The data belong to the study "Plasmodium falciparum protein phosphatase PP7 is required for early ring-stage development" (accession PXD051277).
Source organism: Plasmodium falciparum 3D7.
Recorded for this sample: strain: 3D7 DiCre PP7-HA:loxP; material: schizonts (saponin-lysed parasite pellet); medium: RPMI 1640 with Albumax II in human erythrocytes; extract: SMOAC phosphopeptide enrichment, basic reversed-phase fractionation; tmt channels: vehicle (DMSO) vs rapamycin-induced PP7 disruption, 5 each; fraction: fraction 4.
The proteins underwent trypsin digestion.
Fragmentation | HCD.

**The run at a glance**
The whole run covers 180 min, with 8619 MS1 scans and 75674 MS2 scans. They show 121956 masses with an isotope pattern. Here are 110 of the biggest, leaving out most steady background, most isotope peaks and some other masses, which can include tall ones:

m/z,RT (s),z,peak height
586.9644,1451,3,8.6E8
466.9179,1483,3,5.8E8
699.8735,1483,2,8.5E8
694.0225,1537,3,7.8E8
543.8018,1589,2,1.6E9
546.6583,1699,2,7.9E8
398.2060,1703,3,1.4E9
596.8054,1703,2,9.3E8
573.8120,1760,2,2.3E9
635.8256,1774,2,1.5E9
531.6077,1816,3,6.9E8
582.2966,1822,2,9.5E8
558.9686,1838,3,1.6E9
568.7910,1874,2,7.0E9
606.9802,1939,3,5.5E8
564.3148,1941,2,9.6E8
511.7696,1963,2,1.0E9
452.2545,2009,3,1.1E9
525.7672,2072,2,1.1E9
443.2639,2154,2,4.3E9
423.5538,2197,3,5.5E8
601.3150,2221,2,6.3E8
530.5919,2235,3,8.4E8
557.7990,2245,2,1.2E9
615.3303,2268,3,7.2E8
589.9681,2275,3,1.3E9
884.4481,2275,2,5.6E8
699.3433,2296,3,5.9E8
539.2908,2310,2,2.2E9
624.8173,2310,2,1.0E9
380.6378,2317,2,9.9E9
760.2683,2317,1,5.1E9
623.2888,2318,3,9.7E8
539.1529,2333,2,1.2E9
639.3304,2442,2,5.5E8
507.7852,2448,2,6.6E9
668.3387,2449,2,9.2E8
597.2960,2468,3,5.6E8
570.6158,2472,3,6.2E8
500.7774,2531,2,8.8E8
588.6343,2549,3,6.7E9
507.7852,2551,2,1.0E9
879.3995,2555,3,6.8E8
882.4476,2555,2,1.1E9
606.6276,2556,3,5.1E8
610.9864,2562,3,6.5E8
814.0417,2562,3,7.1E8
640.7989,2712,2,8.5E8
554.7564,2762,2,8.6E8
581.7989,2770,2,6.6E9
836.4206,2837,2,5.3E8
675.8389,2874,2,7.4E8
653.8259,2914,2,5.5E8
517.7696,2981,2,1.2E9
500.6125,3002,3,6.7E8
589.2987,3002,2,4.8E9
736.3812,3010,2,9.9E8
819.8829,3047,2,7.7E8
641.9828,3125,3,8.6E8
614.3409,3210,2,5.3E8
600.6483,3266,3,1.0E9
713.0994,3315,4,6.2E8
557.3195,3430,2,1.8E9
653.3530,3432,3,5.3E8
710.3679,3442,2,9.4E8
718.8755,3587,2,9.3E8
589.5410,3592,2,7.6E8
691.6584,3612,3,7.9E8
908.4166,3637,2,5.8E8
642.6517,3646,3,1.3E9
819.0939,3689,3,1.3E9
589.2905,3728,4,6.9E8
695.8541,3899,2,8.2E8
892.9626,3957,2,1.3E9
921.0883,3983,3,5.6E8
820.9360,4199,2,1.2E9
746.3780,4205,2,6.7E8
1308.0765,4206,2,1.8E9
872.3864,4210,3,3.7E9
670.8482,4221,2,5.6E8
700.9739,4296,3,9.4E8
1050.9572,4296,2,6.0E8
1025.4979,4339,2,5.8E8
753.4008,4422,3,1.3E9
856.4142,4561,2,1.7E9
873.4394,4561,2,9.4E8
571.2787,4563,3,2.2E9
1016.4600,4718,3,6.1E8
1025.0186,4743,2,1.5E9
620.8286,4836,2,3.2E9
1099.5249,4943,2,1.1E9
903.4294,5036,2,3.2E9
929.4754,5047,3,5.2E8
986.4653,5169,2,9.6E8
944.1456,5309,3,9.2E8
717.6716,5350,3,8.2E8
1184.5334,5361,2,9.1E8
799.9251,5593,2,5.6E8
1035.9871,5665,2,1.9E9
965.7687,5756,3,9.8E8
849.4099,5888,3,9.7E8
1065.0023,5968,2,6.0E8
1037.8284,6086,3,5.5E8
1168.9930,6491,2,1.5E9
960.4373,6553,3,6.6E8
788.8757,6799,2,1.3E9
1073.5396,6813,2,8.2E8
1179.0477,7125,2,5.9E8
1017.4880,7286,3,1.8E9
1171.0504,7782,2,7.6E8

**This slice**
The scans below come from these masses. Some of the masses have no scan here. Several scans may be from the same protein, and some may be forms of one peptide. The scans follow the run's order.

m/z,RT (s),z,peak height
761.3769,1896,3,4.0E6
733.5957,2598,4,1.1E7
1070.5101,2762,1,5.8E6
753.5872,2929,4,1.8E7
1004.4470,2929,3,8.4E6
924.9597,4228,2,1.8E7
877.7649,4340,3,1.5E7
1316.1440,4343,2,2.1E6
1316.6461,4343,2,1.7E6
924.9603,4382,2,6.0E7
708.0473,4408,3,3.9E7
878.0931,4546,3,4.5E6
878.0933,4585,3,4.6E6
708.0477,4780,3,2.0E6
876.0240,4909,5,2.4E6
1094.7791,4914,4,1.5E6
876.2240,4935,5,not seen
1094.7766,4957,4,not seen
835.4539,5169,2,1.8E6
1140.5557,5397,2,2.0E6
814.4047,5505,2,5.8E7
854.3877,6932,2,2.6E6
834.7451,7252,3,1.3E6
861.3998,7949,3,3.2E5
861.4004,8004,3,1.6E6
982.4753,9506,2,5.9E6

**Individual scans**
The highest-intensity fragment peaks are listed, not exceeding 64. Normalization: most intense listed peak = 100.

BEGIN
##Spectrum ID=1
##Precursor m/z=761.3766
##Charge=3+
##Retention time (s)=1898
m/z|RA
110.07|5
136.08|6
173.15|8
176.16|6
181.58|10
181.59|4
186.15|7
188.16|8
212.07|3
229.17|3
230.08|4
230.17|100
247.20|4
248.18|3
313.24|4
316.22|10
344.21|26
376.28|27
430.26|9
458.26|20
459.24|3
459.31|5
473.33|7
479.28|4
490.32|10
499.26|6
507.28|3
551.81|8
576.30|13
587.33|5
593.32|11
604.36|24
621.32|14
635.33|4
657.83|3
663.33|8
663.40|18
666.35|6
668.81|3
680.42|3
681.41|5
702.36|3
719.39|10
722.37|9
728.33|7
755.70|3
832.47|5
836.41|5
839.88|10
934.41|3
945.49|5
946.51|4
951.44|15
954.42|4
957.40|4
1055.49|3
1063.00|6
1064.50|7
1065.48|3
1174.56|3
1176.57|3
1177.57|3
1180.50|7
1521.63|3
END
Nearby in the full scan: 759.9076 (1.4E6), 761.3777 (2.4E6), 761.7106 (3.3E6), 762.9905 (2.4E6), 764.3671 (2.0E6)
Labelled peaks:
y1 +K(+229.16)	376.28
y2 +N	490.32
y3 +N	604.36
y4 +D	719.39
y5 +L	832.47
y6 +N	946.51
y7 2+ +R	551.81
y9 2+ +ND	666.35
b1 +(+229.16)-N	344.21
b2 +N	458.26
b3 +Y	621.32
b4 +T	722.37
b5 +N	836.41
b6 +D	951.44
b7 +N	1065.48
b8 +D	1180.50
b9 2+ +R	668.81
b12 2+ +NLD	839.88
y3-NH3	587.33
y4-NH3	702.36
y9-NH3 2+	657.83
b6-NH3	934.41
a1	316.22
a2	430.26
a3	593.32
precursor-NH3 3+	755.70
int. ND	230.08
int. DRNL	499.26
imm Y	136.08
tag ion	230.17
Best match: (+229.16)-NNYTNDNDRNLDNNK(+229.16) (high)

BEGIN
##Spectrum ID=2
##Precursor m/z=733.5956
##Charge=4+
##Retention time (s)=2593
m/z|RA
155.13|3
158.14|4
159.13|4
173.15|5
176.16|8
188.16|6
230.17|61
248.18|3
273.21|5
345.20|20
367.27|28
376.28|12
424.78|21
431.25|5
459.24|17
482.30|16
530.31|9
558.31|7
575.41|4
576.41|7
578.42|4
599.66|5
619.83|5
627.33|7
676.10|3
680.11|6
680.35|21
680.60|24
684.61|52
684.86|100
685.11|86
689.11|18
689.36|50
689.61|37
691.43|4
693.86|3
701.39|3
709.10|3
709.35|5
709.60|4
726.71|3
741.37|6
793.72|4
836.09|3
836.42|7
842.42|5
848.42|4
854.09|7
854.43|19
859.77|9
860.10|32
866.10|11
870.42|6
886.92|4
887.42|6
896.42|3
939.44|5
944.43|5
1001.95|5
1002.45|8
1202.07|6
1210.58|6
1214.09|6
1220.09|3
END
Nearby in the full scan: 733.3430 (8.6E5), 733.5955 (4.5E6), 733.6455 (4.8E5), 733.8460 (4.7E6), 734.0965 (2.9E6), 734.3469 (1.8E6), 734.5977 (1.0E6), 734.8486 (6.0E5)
Labelled peaks:
y1 +K(+229.16)	376.28
y2 2+ +K(+229.16)	367.27
y3 2+ +D	424.78
y4 2+ +D	482.30
y6 2+ +C(+57.02)D	619.83
y9 3+ +NSK(+229.16)	599.66
b1 +(+229.16)-D	345.20
b2 +N	459.24
b3 +V	558.31
b4-H3PO4	627.33
b5-H3PO4	741.37
b6-H3PO4	870.42
a2	431.25
a3	530.31
precursor-H3PO4 4+	709.10
tag ion	230.17
precursor-H3PO4 4+ iso1	709.35
precursor-H3PO4 4+ iso2	709.60
Best match: (+229.16)-DNVS(+79.97)NES(+79.97)NSK(+229.16)C(+57.02)DDDK(+229.16)K(+229.16) (low); else (+229.16)-DNVS(+79.97)NESNS(+79.97)K(+229.16)C(+57.02)DDDK(+229.16)K(+229.16) (low)
The doubt is over which residue is modified.

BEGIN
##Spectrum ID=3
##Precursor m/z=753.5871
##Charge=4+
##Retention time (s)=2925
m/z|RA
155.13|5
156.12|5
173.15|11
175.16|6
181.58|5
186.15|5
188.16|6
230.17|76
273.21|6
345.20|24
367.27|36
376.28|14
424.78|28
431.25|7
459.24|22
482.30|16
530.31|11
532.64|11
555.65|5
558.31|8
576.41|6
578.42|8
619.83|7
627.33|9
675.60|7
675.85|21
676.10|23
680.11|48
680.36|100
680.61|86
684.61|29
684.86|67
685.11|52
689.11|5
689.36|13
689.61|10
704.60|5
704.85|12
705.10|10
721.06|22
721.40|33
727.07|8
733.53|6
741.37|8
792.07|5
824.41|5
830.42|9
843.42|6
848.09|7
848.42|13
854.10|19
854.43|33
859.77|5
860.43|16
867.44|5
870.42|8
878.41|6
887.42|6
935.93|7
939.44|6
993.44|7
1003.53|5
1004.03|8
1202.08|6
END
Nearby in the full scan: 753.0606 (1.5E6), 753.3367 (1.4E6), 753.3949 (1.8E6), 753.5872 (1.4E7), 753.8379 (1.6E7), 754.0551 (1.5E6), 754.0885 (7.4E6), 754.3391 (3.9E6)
Labelled peaks:
y1 +K(+229.16)	376.28
y2 +K(+229.16)	733.53
y2 2+	367.27
y3 2+ +D	424.78
y4 2+ +D	482.30
y6 2+ +C(+57.02)D	619.83
y7 3+ +K(+229.16)	532.64
b1 +(+229.16)-D	345.20
b2 +N	459.24
b3 +V	558.31
b4-H3PO4	627.33
b5-H3PO4	741.37
b6-H3PO4	870.42
a2	431.25
a3	530.31
tag ion	230.17
Best match: (+229.16)-DNVS(+79.97)NES(+79.97)NS(+79.97)K(+229.16)C(+57.02)DDDK(+229.16)K(+229.16) (high)

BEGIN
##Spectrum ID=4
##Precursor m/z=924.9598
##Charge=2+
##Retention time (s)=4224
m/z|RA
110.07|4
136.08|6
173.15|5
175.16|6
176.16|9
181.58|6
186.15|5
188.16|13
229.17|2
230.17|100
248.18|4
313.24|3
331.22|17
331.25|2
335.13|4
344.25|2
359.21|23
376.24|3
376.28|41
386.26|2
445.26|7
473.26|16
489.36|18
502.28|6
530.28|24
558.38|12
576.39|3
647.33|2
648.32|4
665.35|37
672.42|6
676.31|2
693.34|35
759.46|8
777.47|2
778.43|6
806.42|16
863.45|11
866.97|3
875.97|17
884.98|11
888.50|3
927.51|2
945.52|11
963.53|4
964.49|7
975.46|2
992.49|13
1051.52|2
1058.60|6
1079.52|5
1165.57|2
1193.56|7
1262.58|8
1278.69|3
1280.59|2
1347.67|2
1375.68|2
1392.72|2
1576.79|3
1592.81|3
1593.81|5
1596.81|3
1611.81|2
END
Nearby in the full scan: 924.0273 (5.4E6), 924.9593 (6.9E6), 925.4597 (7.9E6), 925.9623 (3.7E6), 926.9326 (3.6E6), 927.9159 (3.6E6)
Labelled peaks:
y1 +K(+229.16)	376.28
y2 +I	489.36
b1 +(+229.16)-E	359.21
b2 +N	473.26
b3 +G	530.28
b4 +Y	693.34
b5 +L	806.42
b6 +G	863.45
b7 +E	992.49
b8 +S	1079.52
b9 +N	1193.56
y3-H3PO4	558.38
y4-H3PO4	672.42
y5-H3PO4	759.46
y6-H3PO4	888.50
y7-H3PO4	945.52
y8-H3PO4	1058.60
y10-H3PO4	1278.69
y11-H3PO4	1392.72
b4-NH3	676.31
b7-NH3	975.46
b10-H3PO4	1262.58
b11-H3PO4	1375.68
a1	331.22
a2	445.26
a3	502.28
a4	665.35
a5	778.43
a7	964.49
a8	1051.52
a9	1165.57
precursor-H3PO4 2+	875.97
int. NGY	335.13
imm Y	136.08
tag ion	230.17
Best match: (+229.16)-ENGYLGESNS(+79.97)IK(+229.16) (high)

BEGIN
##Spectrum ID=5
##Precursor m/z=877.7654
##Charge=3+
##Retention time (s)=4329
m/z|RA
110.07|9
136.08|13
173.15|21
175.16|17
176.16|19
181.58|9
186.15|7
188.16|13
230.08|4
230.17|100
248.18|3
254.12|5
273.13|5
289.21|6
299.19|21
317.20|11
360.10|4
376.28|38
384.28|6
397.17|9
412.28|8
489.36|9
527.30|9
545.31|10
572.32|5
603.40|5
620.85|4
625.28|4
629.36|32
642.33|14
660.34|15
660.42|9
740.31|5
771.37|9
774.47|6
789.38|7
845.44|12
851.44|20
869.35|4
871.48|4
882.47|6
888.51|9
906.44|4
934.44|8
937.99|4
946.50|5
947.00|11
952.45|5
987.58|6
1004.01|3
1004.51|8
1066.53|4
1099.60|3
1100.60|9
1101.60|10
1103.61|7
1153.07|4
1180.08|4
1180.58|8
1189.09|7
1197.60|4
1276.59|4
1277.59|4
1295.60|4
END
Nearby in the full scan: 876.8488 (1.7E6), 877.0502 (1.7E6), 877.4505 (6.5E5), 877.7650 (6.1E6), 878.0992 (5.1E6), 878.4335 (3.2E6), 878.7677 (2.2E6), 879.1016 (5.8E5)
Labelled peaks:
y1 +K(+229.16)	376.28
y2 +I	489.36
y3 +N	603.40
y4 +G	660.42
y5 +N	774.47
y6 +N	888.51
y7 +V	987.58
y9 2+ +NR	629.36
y14 2+	946.50
y15 2+ +D	1004.01
b1 +(+229.16)-S(+79.97)	397.17
b3 +ID	625.28
b4 +D	740.31
b5 +E	869.35
y6-NH3	871.48
y9-NH3 2+	620.85
y14-NH3 2+	937.99
b2-H3PO4	412.28
b3-H3PO4	527.30
b4-H3PO4	642.33
b5-H3PO4	771.37
b6-H3PO4	934.44
b9-H3PO4	1276.59
int. DDE	360.10
imm Y	136.08
tag ion	230.17
y14 2+ iso1	947.00
y15 2+ iso1	1004.51
b9-H3PO4 iso1	1277.59
Best match: (+229.16)-S(+79.97)IDDEYINDNRVNNGNIK(+229.16) (high)

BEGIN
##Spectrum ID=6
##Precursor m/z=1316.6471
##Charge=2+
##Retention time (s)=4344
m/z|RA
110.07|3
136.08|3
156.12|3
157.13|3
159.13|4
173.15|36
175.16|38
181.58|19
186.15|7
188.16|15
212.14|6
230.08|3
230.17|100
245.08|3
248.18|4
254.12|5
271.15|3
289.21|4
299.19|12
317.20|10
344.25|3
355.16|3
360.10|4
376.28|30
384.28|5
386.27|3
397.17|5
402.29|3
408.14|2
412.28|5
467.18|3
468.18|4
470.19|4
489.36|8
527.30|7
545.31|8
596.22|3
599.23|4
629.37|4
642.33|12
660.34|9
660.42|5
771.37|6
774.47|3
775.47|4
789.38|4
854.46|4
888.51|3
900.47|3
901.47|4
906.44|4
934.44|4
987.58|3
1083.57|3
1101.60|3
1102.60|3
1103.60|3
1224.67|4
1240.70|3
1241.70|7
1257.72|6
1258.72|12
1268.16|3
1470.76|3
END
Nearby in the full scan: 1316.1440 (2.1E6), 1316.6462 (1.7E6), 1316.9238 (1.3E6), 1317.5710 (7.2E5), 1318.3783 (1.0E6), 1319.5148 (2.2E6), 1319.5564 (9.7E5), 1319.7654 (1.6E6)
Labelled peaks:
y1 +K(+229.16)	376.28
y2 +I	489.36
y4 +GN	660.42
y5 +N	774.47
y6 +N	888.51
y7 +V	987.58
y9 +NR	1257.72
y9 2+	629.37
b1 +(+229.16)-S(+79.97)	397.17
y9-NH3	1240.70
b2-H3PO4	412.28
b3-H3PO4	527.30
b4-H3PO4	642.33
b5-H3PO4	771.37
b6-H3PO4	934.44
int. DDE	360.10
int. DEY	408.14
imm Y	136.08
tag ion	230.17
y5 iso1	775.47
y9-NH3 iso1	1241.70
y9 iso1	1258.72
Best match: (+229.16)-S(+79.97)IDDEYINDNRVNNGNIK(+229.16) picked at isotope +1 (fairly high); else (+229.16)-SIDDEY(+79.97)INDNRVNNGNIK(+229.16) picked at isotope +1 (very low)
The doubt is over which residue is modified.

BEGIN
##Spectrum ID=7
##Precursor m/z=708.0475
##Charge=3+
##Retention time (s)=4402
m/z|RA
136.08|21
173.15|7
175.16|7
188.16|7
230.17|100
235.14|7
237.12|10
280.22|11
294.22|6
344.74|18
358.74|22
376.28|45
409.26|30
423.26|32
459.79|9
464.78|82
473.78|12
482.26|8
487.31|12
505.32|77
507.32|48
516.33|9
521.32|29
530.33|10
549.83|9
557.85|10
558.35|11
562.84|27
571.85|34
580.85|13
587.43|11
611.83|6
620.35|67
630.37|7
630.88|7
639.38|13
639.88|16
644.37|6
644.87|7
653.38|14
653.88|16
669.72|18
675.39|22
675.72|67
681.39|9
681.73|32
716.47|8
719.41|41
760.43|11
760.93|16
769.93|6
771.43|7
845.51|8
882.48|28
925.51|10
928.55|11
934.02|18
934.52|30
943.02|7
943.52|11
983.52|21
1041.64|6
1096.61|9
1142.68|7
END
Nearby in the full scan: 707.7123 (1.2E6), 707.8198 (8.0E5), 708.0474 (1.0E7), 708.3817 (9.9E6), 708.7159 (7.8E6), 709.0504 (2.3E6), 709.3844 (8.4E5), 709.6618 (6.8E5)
Labelled peaks:
y1 +K(+229.16)	376.28
y2 +E	505.32
y3 +D	620.35
y4 +V	719.41
y5 +Y	882.48
y6 +T	983.52
y7 +L	1096.61
b1 +(+229.16)-K(+229.16)	587.43
b1 2+	294.22
b2 +E	716.47
b2 2+	358.74
b3 +E	845.51
b3 2+	423.26
y2-H2O	487.31
b4-H3PO4	928.55
b4-H3PO4 2+	464.78
b5-H3PO4	1041.64
b5-H3PO4 2+	521.32
b6-H3PO4	1142.68
b6-H3PO4 2+	571.85
b6-H2O 2+	611.83
b7-H3PO4 2+	653.38
b9-H3PO4 2+	760.43
precursor-H3PO4 3+	675.39
imm Y	136.08
tag ion	230.17
b7-H3PO4 2+ iso1	653.88
b9-H3PO4 2+ iso1	760.93
Best match: (+229.16)-K(+229.16)EET(+79.97)LTYVDEK(+229.16) (high)

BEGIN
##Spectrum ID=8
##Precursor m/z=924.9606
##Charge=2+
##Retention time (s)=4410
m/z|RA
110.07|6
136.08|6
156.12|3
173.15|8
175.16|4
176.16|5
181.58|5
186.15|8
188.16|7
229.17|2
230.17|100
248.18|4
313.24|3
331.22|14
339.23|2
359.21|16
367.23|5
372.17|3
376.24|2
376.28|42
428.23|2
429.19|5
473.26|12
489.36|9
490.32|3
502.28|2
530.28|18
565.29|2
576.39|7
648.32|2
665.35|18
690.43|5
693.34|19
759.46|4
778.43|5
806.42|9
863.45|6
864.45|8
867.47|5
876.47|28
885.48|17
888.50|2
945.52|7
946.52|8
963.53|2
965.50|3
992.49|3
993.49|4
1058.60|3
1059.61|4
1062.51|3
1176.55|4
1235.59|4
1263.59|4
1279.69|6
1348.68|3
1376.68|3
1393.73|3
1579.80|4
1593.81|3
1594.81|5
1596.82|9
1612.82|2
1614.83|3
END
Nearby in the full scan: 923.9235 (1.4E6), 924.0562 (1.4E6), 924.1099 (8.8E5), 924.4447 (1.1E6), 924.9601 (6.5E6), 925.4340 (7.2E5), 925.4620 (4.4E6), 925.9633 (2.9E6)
Same precursor as scan 4, but 3 min later. A modification may sit on another residue here, which would move the fragments between the two sites. The peaks in common include scan 4's b2, b3, b4, b5, b6, b7, y1 and y2.
Labelled peaks:
y1 +K(+229.16)	376.28
y2 +I	489.36
y3 +S	576.39
y4 +N	690.43
y10	1376.68
b1 +(+229.16)-E	359.21
b2 +N	473.26
b3 +G	530.28
b4 +Y	693.34
b5 +L	806.42
b6 +G	863.45
b7 +E	992.49
y5-H3PO4	759.46
y6-H3PO4	888.50
y7-H3PO4	945.52
y8-H3PO4	1058.60
a1	331.22
a3	502.28
a4	665.35
a5	778.43
imm Y	136.08
tag ion	230.17
y7-H3PO4 iso1	946.52
Best match: (+229.16)-ENGYLGES(+79.97)NSIK(+229.16) (high)

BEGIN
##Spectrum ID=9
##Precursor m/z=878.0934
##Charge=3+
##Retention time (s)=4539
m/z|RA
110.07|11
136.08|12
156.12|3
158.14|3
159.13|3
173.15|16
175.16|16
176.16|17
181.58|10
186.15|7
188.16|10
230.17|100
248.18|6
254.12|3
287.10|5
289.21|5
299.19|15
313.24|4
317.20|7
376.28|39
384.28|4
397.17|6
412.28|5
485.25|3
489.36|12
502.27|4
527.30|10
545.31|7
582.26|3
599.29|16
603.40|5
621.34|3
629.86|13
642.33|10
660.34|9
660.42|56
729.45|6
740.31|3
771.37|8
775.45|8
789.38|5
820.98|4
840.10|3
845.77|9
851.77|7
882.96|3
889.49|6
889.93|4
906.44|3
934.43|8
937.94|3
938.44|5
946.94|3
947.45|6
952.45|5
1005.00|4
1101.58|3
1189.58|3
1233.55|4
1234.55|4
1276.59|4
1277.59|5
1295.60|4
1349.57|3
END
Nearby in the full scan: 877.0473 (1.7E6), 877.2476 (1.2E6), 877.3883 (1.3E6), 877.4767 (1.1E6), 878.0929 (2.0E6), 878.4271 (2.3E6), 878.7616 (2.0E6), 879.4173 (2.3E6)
Compared with scan 5, the neutral mass is about 0.98 Da heavier. Recurring here: that scan's y1, y2, y3 and y4. Shifted by that mass, divided by the ion's charge: that scan's y5 to 775.45, y6 to 889.49, y9 2+ to 629.86.
Labelled peaks:
y1 +K(+229.16)	376.28
y2 +I	489.36
y3 +N	603.40
y4 +G	660.42
y5 +N(+0.98)	775.45
y6 +N	889.49
y9 2+ +NRV	629.86
b1 +(+229.16)-S	317.20
b3 +ID	545.31
b4 +D	660.34
b5 +E	789.38
y9-NH3 2+	621.34
b2-H2O	412.28
b3-H2O	527.30
b4-H2O	642.33
b5-H2O	771.37
a1	289.21
int. NN(+0.98)G	287.10
int. DNRV	485.25
imm Y	136.08
tag ion	230.17
Best match: (+229.16)-SIDDEY(+79.97)INDNRVNN(+0.98)GNIK(+229.16) (fairly high)

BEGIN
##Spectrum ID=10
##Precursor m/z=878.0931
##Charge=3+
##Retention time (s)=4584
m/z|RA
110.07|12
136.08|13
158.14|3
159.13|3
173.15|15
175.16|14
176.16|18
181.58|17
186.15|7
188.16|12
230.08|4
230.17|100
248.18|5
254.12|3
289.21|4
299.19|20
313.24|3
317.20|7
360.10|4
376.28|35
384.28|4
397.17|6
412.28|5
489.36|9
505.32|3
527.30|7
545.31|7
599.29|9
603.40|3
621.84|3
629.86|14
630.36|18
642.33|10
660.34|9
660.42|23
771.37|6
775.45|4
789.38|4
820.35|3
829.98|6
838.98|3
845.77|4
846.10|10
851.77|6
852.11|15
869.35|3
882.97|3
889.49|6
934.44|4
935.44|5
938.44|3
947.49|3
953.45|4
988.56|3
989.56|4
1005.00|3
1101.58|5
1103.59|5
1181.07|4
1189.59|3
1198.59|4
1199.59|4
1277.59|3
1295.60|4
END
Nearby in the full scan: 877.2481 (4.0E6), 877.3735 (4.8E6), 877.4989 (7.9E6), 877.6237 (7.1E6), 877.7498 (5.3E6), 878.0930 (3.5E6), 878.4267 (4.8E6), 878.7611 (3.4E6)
Same precursor as scan 9. Shared peaks include that scan's b5, y1, y2, y3, y4, y5, y6 and y9 2+.
Labelled peaks:
y1 +K(+229.16)	376.28
y2 +I	489.36
y3 +N	603.40
y4 +G	660.42
y5 +N(+0.98)	775.45
y6 +N	889.49
y7 +V	988.56
y9 2+ +NR	629.86
b1 +(+229.16)-S	317.20
b3 +ID	545.31
b4 +D	660.34
b5 +E	789.38
b2-H2O	412.28
b3-H2O	527.30
b4-H2O	642.33
b5-H2O	771.37
a1	289.21
int. DDE	360.10
imm Y	136.08
tag ion	230.17
y9 2+ iso1	630.36
Best match: (+229.16)-SIDDEY(+79.97)INDNRVNN(+0.98)GNIK(+229.16) (fairly high)

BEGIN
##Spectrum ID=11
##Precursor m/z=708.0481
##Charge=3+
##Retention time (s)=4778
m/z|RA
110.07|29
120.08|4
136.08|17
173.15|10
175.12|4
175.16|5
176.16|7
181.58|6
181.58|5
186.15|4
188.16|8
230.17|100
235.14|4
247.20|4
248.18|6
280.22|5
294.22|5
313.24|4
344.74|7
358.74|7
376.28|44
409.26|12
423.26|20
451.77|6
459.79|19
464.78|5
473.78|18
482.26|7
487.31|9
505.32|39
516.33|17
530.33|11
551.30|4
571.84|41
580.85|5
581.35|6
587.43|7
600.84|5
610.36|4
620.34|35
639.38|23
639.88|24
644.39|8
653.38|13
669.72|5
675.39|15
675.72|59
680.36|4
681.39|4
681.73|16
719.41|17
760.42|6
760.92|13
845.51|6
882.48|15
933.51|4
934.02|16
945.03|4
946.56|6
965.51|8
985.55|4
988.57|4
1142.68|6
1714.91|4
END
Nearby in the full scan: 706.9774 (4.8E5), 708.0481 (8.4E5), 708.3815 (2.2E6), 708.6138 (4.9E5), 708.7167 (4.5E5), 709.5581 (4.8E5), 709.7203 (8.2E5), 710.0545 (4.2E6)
The same precursor as scan 7, but 6 min later. A modification may sit on another residue here, which would move the fragments between the two sites. Recurring here: that scan's b2 2+, b3, b3 2+, y1, y2, y3, y4 and y5.
Labelled peaks:
y1 +K(+229.16)	376.28
y2 +E	505.32
y3 +D	620.34
y4 +V	719.41
y5 +Y	882.48
b1 +(+229.16)-K(+229.16)	587.43
b1 2+	294.22
b2 2+ +E	358.74
b3 +E	845.51
b3 2+	423.26
b4 +T	946.56
b4 2+	473.78
b5 2+ +L	530.33
y2-H2O	487.31
y6-H3PO4	965.51
b4-H2O 2+	464.78
b6-H3PO4	1142.68
b6-H3PO4 2+	571.84
b7-H3PO4 2+	653.38
b9-H3PO4 2+	760.42
precursor-H3PO4 3+	675.39
imm Y	136.08
tag ion	230.17
Best match: (+229.16)-K(+229.16)EETLT(+79.97)YVDEK(+229.16) (high)

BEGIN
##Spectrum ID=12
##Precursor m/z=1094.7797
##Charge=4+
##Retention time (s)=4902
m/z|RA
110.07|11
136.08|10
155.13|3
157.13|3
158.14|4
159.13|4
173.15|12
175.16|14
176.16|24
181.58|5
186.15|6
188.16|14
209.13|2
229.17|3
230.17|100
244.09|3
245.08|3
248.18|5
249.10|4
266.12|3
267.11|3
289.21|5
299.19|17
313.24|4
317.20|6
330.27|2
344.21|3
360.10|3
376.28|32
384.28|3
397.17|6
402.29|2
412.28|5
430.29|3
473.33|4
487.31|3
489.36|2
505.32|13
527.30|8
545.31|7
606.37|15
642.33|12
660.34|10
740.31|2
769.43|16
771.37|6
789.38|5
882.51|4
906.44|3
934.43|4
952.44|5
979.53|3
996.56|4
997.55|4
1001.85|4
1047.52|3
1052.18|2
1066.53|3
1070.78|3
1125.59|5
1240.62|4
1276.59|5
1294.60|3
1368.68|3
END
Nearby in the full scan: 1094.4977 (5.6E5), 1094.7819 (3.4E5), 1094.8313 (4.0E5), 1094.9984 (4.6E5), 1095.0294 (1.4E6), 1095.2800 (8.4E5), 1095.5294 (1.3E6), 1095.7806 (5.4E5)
Relative to scan 5, this peptide measures about 1744.82 Da heavier. The peaks in common include scan 5's b1, b4 and y1.
Labelled peaks:
y1 +K(+229.16)	376.28
y2 +E	505.32
y3 +T	606.37
y4 +Y	769.43
y5 +I	882.51
y6 +N	996.56
y7 +E	1125.59
y8 +D	1240.62
y9 +Q	1368.68
b1 +(+229.16)-S(+79.97)	397.17
b4 +IDD	740.31
y2-H2O	487.31
y6-NH3	979.53
b2-H3PO4	412.28
b3-H3PO4	527.30
b4-H3PO4	642.33
b5-H3PO4	771.37
b6-H3PO4	934.43
b7-H3PO4	1047.52
b9-H3PO4	1276.59
int. DDE	360.10
imm H	110.07
imm Y	136.08
tag ion	230.17
Best match: (+229.16)-S(+79.97)IDDEYINDNRVNNGNIK(+229.16)EEHQDENIYTEK(+229.16) (high)

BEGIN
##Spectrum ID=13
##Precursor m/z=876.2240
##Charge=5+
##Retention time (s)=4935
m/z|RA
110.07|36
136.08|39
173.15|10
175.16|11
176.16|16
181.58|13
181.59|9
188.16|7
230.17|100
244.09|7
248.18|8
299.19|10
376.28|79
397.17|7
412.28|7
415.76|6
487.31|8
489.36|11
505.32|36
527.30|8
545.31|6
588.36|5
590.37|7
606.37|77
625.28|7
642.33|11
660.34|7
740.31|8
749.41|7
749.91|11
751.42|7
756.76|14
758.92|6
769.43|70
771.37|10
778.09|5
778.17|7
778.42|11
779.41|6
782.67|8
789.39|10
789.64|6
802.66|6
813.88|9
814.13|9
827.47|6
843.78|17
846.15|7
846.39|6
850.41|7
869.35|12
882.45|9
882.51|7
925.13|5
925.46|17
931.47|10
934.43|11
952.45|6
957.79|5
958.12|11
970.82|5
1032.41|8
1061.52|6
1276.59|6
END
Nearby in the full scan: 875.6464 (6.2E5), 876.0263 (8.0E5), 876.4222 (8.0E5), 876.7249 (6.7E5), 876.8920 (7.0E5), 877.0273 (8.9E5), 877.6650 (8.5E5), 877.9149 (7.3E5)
Labelled peaks:
y1 +K(+229.16)	376.28
y2 +E	505.32
y3 +T	606.37
y4 +Y	769.43
y5 +I	882.51
b1 +(+229.16)-S(+79.97)	397.17
b3 +ID	625.28
b4 +D	740.31
b5 +E	869.35
b6 +Y	1032.41
b20 3+	957.79
y2-H2O	487.31
y3-H2O	588.36
y4-H2O	751.42
b2-H3PO4	412.28
b3-H3PO4	527.30
b4-H3PO4	642.33
b5-H3PO4	771.37
b6-H3PO4	934.43
b9-H3PO4	1276.59
int. QD	244.09
imm H	110.07
imm Y	136.08
tag ion	230.17
b20 3+ iso1	958.12
Best match: (+229.16)-S(+79.97)IDDEYINDNRVNNGNIK(+229.16)EEHQDENIYTEK(+229.16) picked at isotope +1 (low); else (+229.16)-S(+79.97)IDDEYINDNRVNN(+0.98)GNIK(+229.16)EEHQDENIYTEK(+229.16) (very low)
Deamidation and a 13C precursor both add about 1 Da.

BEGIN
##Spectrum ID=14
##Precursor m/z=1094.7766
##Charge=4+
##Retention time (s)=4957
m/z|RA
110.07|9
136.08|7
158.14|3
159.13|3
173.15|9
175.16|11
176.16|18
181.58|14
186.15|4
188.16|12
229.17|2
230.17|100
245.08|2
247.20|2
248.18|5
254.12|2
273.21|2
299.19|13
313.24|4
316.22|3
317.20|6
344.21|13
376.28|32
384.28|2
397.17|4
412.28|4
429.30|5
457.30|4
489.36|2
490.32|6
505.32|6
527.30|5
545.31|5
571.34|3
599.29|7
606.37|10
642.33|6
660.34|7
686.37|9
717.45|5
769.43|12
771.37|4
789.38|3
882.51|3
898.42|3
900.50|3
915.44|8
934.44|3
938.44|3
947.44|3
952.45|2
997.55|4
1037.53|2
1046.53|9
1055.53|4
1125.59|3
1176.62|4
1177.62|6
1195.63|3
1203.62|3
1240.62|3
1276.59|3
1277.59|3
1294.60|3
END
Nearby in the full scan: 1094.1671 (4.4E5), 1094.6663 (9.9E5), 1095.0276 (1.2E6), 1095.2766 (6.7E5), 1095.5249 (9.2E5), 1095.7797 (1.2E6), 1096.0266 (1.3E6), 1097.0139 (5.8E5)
The same precursor as scan 12. The peaks in common include that scan's b1, y1, y2, y3, y4, y5, y7 and y8.
Labelled peaks:
y1 +K(+229.16)	376.28
y2 +E	505.32
y3 +T	606.37
y4 +Y	769.43
y5 +I	882.51
y7 +EN	1125.59
y8 +D	1240.62
b1 +(+229.16)-S(+79.97)	397.17
b2-H3PO4	412.28
b3-H3PO4	527.30
b4-H3PO4	642.33
b5-H3PO4	771.37
b6-H3PO4	934.44
b9-H3PO4	1276.59
imm H	110.07
imm Y	136.08
tag ion	230.17
b9-H3PO4 iso1	1277.59
Best match: (+229.16)-S(+79.97)IDDEYINDNRVNNGNIK(+229.16)EEHQDENIYTEK(+229.16) (fairly high)

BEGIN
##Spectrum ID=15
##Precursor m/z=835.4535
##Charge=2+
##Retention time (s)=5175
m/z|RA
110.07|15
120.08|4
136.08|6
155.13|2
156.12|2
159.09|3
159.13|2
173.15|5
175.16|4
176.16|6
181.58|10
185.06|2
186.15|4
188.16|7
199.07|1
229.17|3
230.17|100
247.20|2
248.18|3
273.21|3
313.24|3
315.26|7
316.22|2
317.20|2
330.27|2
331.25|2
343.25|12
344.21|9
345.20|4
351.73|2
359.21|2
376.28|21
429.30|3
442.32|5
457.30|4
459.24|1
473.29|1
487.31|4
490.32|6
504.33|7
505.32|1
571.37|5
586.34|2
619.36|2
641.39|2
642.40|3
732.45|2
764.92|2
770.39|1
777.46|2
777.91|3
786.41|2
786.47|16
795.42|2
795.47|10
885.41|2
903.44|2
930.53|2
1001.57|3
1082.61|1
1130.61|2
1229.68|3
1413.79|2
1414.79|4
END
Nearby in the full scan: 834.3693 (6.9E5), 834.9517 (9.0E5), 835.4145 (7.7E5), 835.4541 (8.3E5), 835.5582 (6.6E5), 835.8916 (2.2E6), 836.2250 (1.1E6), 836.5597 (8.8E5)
Labelled peaks:
y1 +K(+229.16)	376.28
y2 +N	490.32
y3 +E	619.36
y4 +L	732.45
b1 +(+229.16)-I	343.25
b2 +V	442.32
b3 +E	571.37
b4 +A	642.40
y2-NH3	473.29
a1	315.26
tag ion	230.17
Best match: (+229.16)-IVEAGS(+79.97)ALENK(+229.16) picked at isotope +1 (high)

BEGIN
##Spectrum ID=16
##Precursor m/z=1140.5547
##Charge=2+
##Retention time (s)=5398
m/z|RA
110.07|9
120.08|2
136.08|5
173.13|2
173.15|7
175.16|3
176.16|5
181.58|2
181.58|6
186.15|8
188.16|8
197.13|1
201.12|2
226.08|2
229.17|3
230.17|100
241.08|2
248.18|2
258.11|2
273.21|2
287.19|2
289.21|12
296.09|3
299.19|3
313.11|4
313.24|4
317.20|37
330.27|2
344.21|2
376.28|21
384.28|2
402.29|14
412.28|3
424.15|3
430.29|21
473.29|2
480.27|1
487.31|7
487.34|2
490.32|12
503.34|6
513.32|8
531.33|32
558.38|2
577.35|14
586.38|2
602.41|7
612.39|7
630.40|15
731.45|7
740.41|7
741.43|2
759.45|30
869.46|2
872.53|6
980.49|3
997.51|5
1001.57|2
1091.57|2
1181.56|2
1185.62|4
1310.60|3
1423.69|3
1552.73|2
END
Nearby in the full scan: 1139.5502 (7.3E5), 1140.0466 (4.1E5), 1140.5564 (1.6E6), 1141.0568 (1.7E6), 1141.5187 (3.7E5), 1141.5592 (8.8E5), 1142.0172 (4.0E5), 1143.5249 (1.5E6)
Labelled peaks:
y1 +K(+229.16)	376.28
y2 +N	490.32
y3 +S	577.35
y4 +Y	740.41
y5 +E	869.46
y6 +Q	997.51
b1 +(+229.16)-S	317.20
b2 +I	430.29
b3 +T	531.33
b4 +V	630.40
b5 +E	759.45
b6 +I	872.53
b7 +E	1001.57
y2-NH3	473.29
y6-NH3	980.49
y8-H3PO4	1181.56
y9-H3PO4	1310.60
y10-H3PO4	1423.69
y11-H3PO4	1552.73
b2-H2O	412.28
b3-H2O	513.32
b4-H2O	612.39
b5-H2O	741.43
b9-H3PO4	1185.62
a1	289.21
a2	402.29
a3	503.34
a4	602.41
a5	731.45
precursor-H3PO4 2+	1091.57
int. TV-CO	173.13
int. TV	201.12
int. QE	258.11
imm Y	136.08
tag ion	230.17
Best match: (+229.16)-SITVEIES(+79.97)DQEYSNK(+229.16) (high)

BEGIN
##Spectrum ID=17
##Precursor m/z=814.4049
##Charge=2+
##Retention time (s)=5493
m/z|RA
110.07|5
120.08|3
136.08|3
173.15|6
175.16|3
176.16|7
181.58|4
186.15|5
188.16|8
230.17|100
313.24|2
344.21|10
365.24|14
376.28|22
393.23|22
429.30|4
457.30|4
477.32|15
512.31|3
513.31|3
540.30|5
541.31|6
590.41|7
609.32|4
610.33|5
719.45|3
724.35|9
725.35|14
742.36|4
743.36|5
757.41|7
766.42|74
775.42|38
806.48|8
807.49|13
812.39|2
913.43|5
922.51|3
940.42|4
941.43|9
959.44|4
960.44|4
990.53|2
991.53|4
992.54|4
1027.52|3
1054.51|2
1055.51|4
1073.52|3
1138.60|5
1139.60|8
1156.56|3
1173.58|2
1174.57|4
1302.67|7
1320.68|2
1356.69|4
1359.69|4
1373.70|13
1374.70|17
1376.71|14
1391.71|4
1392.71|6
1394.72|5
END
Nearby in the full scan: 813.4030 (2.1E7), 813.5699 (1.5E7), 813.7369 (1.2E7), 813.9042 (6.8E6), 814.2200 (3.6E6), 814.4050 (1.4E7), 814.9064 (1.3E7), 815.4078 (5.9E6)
Labelled peaks:
y1 +K(+229.16)	376.28
y2 +T	477.32
y3 +I	590.41
y4 +E	719.45
y5 +S	806.48
b1 +(+229.16)-Y	393.23
b2 +F	540.30
y7-H3PO4	990.53
b3-H3PO4	609.32
b4-H3PO4	724.35
b6-H3PO4	940.42
a1	365.24
a2	512.31
imm F	120.08
imm Y	136.08
tag ion	230.17
Best match: (+229.16)-YFS(+79.97)DSEITK(+229.16) (fairly high)

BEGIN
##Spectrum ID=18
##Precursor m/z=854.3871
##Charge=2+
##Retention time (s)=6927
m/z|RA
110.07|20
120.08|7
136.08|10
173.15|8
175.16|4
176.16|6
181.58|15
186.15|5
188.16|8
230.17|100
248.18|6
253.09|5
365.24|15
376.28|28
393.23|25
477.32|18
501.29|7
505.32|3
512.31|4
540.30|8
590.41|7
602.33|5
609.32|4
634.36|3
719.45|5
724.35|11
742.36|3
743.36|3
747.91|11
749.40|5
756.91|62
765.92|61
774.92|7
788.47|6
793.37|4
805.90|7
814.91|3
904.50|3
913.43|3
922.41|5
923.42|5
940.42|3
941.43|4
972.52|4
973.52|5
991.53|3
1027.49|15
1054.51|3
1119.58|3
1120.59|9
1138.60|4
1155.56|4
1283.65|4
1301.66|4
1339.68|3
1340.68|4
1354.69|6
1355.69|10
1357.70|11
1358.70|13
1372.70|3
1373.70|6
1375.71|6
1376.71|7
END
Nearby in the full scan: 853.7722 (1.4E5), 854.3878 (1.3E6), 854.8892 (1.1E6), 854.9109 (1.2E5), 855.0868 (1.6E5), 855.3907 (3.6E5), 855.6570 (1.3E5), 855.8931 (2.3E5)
Relative to scan 17, this peptide measures about 79.96 Da heavier. The peaks in common include that scan's b1, b2, y1, y2, y3 and y4.
Labelled peaks:
y1 +K(+229.16)	376.28
y2 +T	477.32
y3 +I	590.41
y4 +E	719.45
b1 +(+229.16)-Y	393.23
b2 +F	540.30
y5-H3PO4	788.47
b3-H3PO4	609.32
b4-H3PO4	724.35
a1	365.24
a2	512.31
imm F	120.08
imm Y	136.08
tag ion	230.17
Best match: (+229.16)-YFS(+79.97)DS(+79.97)EITK(+229.16) (high)

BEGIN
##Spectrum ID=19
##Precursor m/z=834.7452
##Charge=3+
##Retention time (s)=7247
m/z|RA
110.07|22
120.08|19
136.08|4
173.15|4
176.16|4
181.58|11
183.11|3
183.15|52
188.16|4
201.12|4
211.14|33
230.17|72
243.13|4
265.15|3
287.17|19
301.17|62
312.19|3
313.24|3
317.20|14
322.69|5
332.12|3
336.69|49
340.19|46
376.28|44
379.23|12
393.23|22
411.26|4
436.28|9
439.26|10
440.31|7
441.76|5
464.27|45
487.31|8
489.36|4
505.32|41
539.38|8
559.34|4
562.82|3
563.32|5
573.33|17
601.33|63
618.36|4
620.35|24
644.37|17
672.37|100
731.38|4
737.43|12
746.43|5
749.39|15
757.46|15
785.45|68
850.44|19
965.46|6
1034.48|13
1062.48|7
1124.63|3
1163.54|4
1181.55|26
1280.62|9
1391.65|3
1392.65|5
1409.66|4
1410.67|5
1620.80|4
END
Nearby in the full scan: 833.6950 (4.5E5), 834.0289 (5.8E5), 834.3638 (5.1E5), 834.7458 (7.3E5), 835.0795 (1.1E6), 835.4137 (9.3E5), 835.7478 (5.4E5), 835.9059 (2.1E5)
Labelled peaks:
y1 +K(+229.16)	376.28
y2 +E	505.32
y3 +D	620.35
y4 +E	749.39
y5 +T	850.44
y6 +D	965.46
b1 +(+229.16)-S	317.20
b2 +F	464.27
b3 +H	601.33
b3 2+	301.17
b4 +A	672.37
b4 2+	336.69
b5 +I	785.45
b5 2+	393.23
b6 2+ +P	441.76
b8 +IE	1124.63
b8 2+	562.82
y2-H2O	487.31
y4-H2O	731.38
y7-H3PO4	1034.48
y8-H3PO4	1181.55
y9-H3PO4	1280.62
y10-H3PO4	1409.66
a2	436.28
a3	573.33
a4	644.37
a5	757.46
int. IP-CO	183.15
int. IP	211.14
int. IE	243.13
int. PIE	340.19
int. PIEV	439.26
imm H	110.07
imm F	120.08
tag ion	230.17
y10-H3PO4 iso1	1410.67
Best match: (+229.16)-SFHAIPIEVFS(+79.97)DTEDEK(+229.16) (high)

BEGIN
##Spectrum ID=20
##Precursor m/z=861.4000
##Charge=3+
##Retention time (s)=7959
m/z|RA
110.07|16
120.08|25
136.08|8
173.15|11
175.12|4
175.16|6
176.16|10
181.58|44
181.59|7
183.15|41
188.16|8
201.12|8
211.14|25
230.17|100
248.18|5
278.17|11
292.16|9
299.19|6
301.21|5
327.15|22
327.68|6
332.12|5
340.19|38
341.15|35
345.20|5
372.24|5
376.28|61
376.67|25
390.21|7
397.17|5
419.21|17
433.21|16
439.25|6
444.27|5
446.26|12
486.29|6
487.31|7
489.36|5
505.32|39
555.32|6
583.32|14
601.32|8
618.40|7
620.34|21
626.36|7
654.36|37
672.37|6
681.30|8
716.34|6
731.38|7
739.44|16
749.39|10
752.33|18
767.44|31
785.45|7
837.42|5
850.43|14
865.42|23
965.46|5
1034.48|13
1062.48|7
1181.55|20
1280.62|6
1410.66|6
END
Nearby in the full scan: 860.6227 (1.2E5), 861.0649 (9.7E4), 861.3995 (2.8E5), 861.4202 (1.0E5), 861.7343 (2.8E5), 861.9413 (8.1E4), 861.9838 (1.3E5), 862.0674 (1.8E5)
Compared with scan 19, the neutral mass is about 79.96 Da heavier. Recurring here: that scan's y1, y2, y3, y4, y5 and y6. Moved by the same mass, divided by the ion's charge: that scan's b1 to 397.17, b3 to 681.30, b3 2+ to 341.15, b4 to 752.33, b4 2+ to 376.67.
Labelled peaks:
y1 +K(+229.16)	376.28
y2 +E	505.32
y3 +D	620.34
y4 +E	749.39
y5 +T	850.43
y6 +D	965.46
b1 +(+229.16)-S(+79.97)	397.17
b3 +FH	681.30
b3 2+	341.15
b4 +A	752.33
b4 2+	376.67
b5 +I	865.42
b5 2+	433.21
y2-H2O	487.31
y4-H2O	731.38
y7-H3PO4	1034.48
y8-H3PO4	1181.55
y9-H3PO4	1280.62
b2-H3PO4	446.26
b3-H3PO4	583.32
b3-H3PO4 2+	292.16
b4-H3PO4	654.36
b4-H3PO4 2+	327.68
b5-H3PO4	767.44
a5	837.42
int. IP-CO	183.15
int. IP	211.14
int. PIE	340.19
int. PIEV	439.25
imm H	110.07
imm F	120.08
tag ion	230.17
Best match: (+229.16)-S(+79.97)FHAIPIEVFS(+79.97)DTEDEK(+229.16) (high)

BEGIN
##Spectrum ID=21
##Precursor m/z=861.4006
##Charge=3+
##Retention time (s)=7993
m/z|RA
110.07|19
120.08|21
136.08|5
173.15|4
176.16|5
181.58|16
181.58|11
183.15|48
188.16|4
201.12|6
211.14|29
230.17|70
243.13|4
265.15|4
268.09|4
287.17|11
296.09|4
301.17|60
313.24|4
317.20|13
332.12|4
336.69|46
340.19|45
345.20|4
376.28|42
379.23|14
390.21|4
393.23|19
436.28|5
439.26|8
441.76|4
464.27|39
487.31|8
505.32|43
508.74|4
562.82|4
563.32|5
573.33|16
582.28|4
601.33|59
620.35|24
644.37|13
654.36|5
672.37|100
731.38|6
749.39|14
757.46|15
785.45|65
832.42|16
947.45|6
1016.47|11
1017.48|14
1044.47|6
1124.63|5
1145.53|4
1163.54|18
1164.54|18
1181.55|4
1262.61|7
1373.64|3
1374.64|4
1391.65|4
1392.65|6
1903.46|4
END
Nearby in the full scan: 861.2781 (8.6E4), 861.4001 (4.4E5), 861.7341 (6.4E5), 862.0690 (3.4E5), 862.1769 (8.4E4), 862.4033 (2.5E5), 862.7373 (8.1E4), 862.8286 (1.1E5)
The same precursor as scan 20. A modification may sit on another residue here, which would move the fragments between the two sites. Shared peaks include that scan's y1, y2, y3 and y4.
Labelled peaks:
y1 +K(+229.16)	376.28
y2 +E	505.32
y3 +D	620.35
y4 +E	749.39
b1 +(+229.16)-S	317.20
b2 +F	464.27
b3 +H	601.33
b3 2+	301.17
b4 +A	672.37
b4 2+	336.69
b5 +I	785.45
b5 2+	393.23
b6 2+ +P	441.76
b8 +IE	1124.63
b8 2+	562.82
y2-H2O	487.31
y4-H2O	731.38
y5-H3PO4	832.42
y6-H3PO4	947.45
b4-H2O	654.36
a2	436.28
a3	573.33
a4	644.37
a5	757.46
int. IP-CO	183.15
int. IP	211.14
int. IE	243.13
int. PIE	340.19
int. PIEV	439.26
imm H	110.07
imm F	120.08
tag ion	230.17
b8 2+ iso1	563.32
Best match: (+229.16)-SFHAIPIEVFS(+79.97)DT(+79.97)EDEK(+229.16) (high)

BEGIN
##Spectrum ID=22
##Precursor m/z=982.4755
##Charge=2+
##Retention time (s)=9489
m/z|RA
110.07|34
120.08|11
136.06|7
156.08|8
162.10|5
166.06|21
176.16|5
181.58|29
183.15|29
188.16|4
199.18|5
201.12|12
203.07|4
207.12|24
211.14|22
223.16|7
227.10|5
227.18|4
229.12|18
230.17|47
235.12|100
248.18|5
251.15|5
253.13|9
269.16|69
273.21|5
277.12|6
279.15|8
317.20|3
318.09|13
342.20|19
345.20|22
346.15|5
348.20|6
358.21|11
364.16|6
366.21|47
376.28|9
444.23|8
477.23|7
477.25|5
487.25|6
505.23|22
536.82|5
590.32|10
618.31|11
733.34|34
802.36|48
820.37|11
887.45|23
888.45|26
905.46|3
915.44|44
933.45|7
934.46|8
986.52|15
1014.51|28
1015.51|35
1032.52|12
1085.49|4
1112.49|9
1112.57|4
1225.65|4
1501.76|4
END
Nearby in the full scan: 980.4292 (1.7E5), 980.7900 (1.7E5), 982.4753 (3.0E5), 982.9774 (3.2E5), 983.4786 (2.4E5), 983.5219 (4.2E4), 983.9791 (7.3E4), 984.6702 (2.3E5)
Labelled peaks:
y2 +HI	269.16
y3 +P	366.21
b1 +(+229.16)-D	345.20
b2 +C(+57.02)	505.23
b3 +I	618.31
b4 +D	733.34
b7 +S(+79.97)IV	1112.49
y2-H2O	251.15
y3-H2O	348.20
y4-H2O	477.25
b5-H3PO4	802.36
b6-H3PO4	915.44
b7-H3PO4	1014.51
a1	317.20
a2	477.23
a3	590.32
int. EPH-H2O	346.15
int. PIF	358.21
int. EPH	364.16
int. PIFE	487.25
imm H	110.07
imm F	120.08
tag ion	230.17
b7-H3PO4 iso1	1015.51
Best match: (+229.16)-DC(+57.02)IDS(+79.97)IVPIFEPHI (high)

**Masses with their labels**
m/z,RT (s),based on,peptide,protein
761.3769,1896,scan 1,(+229.16)-NNYTNDNDRNLDNNK(+229.16),"U3 small nucleolar RNA-associated protein 21, putative (A0A5K1K903)"
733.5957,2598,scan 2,(+229.16)-DNVS(+79.97)NES(+79.97)NSK(+229.16)C(+57.02)DDDK(+229.16)K(+229.16) (site uncertain),PFC0760c
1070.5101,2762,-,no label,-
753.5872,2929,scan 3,(+229.16)-DNVS(+79.97)NES(+79.97)NS(+79.97)K(+229.16)C(+57.02)DDDK(+229.16)K(+229.16),PFC0760c
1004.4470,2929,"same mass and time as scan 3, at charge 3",(+229.16)-DNVS(+79.97)NES(+79.97)NS(+79.97)K(+229.16)C(+57.02)DDDK(+229.16)K(+229.16),PFC0760c
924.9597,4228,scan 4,(+229.16)-ENGYLGESNS(+79.97)IK(+229.16),PFC0760c
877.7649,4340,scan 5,(+229.16)-S(+79.97)IDDEYINDNRVNNGNIK(+229.16),"U3 small nucleolar RNA-associated protein 21, putative (A0A5K1K903)"
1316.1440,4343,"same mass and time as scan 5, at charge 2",(+229.16)-S(+79.97)IDDEYINDNRVNNGNIK(+229.16),"U3 small nucleolar RNA-associated protein 21, putative (A0A5K1K903)"
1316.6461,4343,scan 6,(+229.16)-S(+79.97)IDDEYINDNRVNNGNIK(+229.16) picked at isotope +1 (site uncertain),"U3 small nucleolar RNA-associated protein 21, putative (A0A5K1K903)"
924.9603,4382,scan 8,(+229.16)-ENGYLGES(+79.97)NSIK(+229.16),PFC0760c
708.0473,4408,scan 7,(+229.16)-K(+229.16)EET(+79.97)LTYVDEK(+229.16),PFC0760c
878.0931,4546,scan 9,(+229.16)-SIDDEY(+79.97)INDNRVNN(+0.98)GNIK(+229.16),"U3 small nucleolar RNA-associated protein 21, putative (A0A5K1K903)"
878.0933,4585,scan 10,(+229.16)-SIDDEY(+79.97)INDNRVNN(+0.98)GNIK(+229.16),"U3 small nucleolar RNA-associated protein 21, putative (A0A5K1K903)"
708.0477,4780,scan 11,(+229.16)-K(+229.16)EETLT(+79.97)YVDEK(+229.16),PFC0760c
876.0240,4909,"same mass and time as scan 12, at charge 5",(+229.16)-S(+79.97)IDDEYINDNRVNNGNIK(+229.16)EEHQDENIYTEK(+229.16),"U3 small nucleolar RNA-associated protein 21, putative (A0A5K1K903)"
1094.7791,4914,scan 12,(+229.16)-S(+79.97)IDDEYINDNRVNNGNIK(+229.16)EEHQDENIYTEK(+229.16),"U3 small nucleolar RNA-associated protein 21, putative (A0A5K1K903)"
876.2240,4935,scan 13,(+229.16)-S(+79.97)IDDEYINDNRVNNGNIK(+229.16)EEHQDENIYTEK(+229.16) picked at isotope +1 (uncertain),"U3 small nucleolar RNA-associated protein 21, putative (A0A5K1K903), if the peptide is right"
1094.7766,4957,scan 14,(+229.16)-S(+79.97)IDDEYINDNRVNNGNIK(+229.16)EEHQDENIYTEK(+229.16),"U3 small nucleolar RNA-associated protein 21, putative (A0A5K1K903)"
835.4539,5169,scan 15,(+229.16)-IVEAGS(+79.97)ALENK(+229.16) picked at isotope +1,PFC0760c
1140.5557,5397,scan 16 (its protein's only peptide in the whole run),(+229.16)-SITVEIES(+79.97)DQEYSNK(+229.16),"Kinesin-19, putative (Q8IBK2) (rests on one peptide)"
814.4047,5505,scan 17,(+229.16)-YFS(+79.97)DSEITK(+229.16),PFC0760c
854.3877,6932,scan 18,(+229.16)-YFS(+79.97)DS(+79.97)EITK(+229.16),PFC0760c
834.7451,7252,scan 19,(+229.16)-SFHAIPIEVFS(+79.97)DTEDEK(+229.16),"U3 small nucleolar RNA-associated protein 21, putative (A0A5K1K903)"
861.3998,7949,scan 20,(+229.16)-S(+79.97)FHAIPIEVFS(+79.97)DTEDEK(+229.16),"U3 small nucleolar RNA-associated protein 21, putative (A0A5K1K903)"
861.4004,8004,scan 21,(+229.16)-SFHAIPIEVFS(+79.97)DT(+79.97)EDEK(+229.16),"U3 small nucleolar RNA-associated protein 21, putative (A0A5K1K903)"
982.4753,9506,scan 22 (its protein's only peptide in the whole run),(+229.16)-DC(+57.02)IDS(+79.97)IVPIFEPHI,V-type proton ATPase subunit (Q8IKJ0) (rests on one peptide)

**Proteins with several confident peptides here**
- Scans 1, 5, 6, 9, 10, 12, 14, 19, 20 and 21: 4 peptides of U3 small nucleolar RNA-associated protein 21, putative (PF3D7_1357700, A0A5K1K903). These scans cover residues 77-106, 280-294 and 907-923 of its 1218 residues. Scan 13 may belong here too.
- Scans 2, 3, 4, 7, 8, 11, 15, 17 and 18: 5 peptides of Protein PFC0760c (PFC0760c, O77384). These scans cover residues 2801-2827, 2957-2967 and 2976-2996 of its 3394 residues.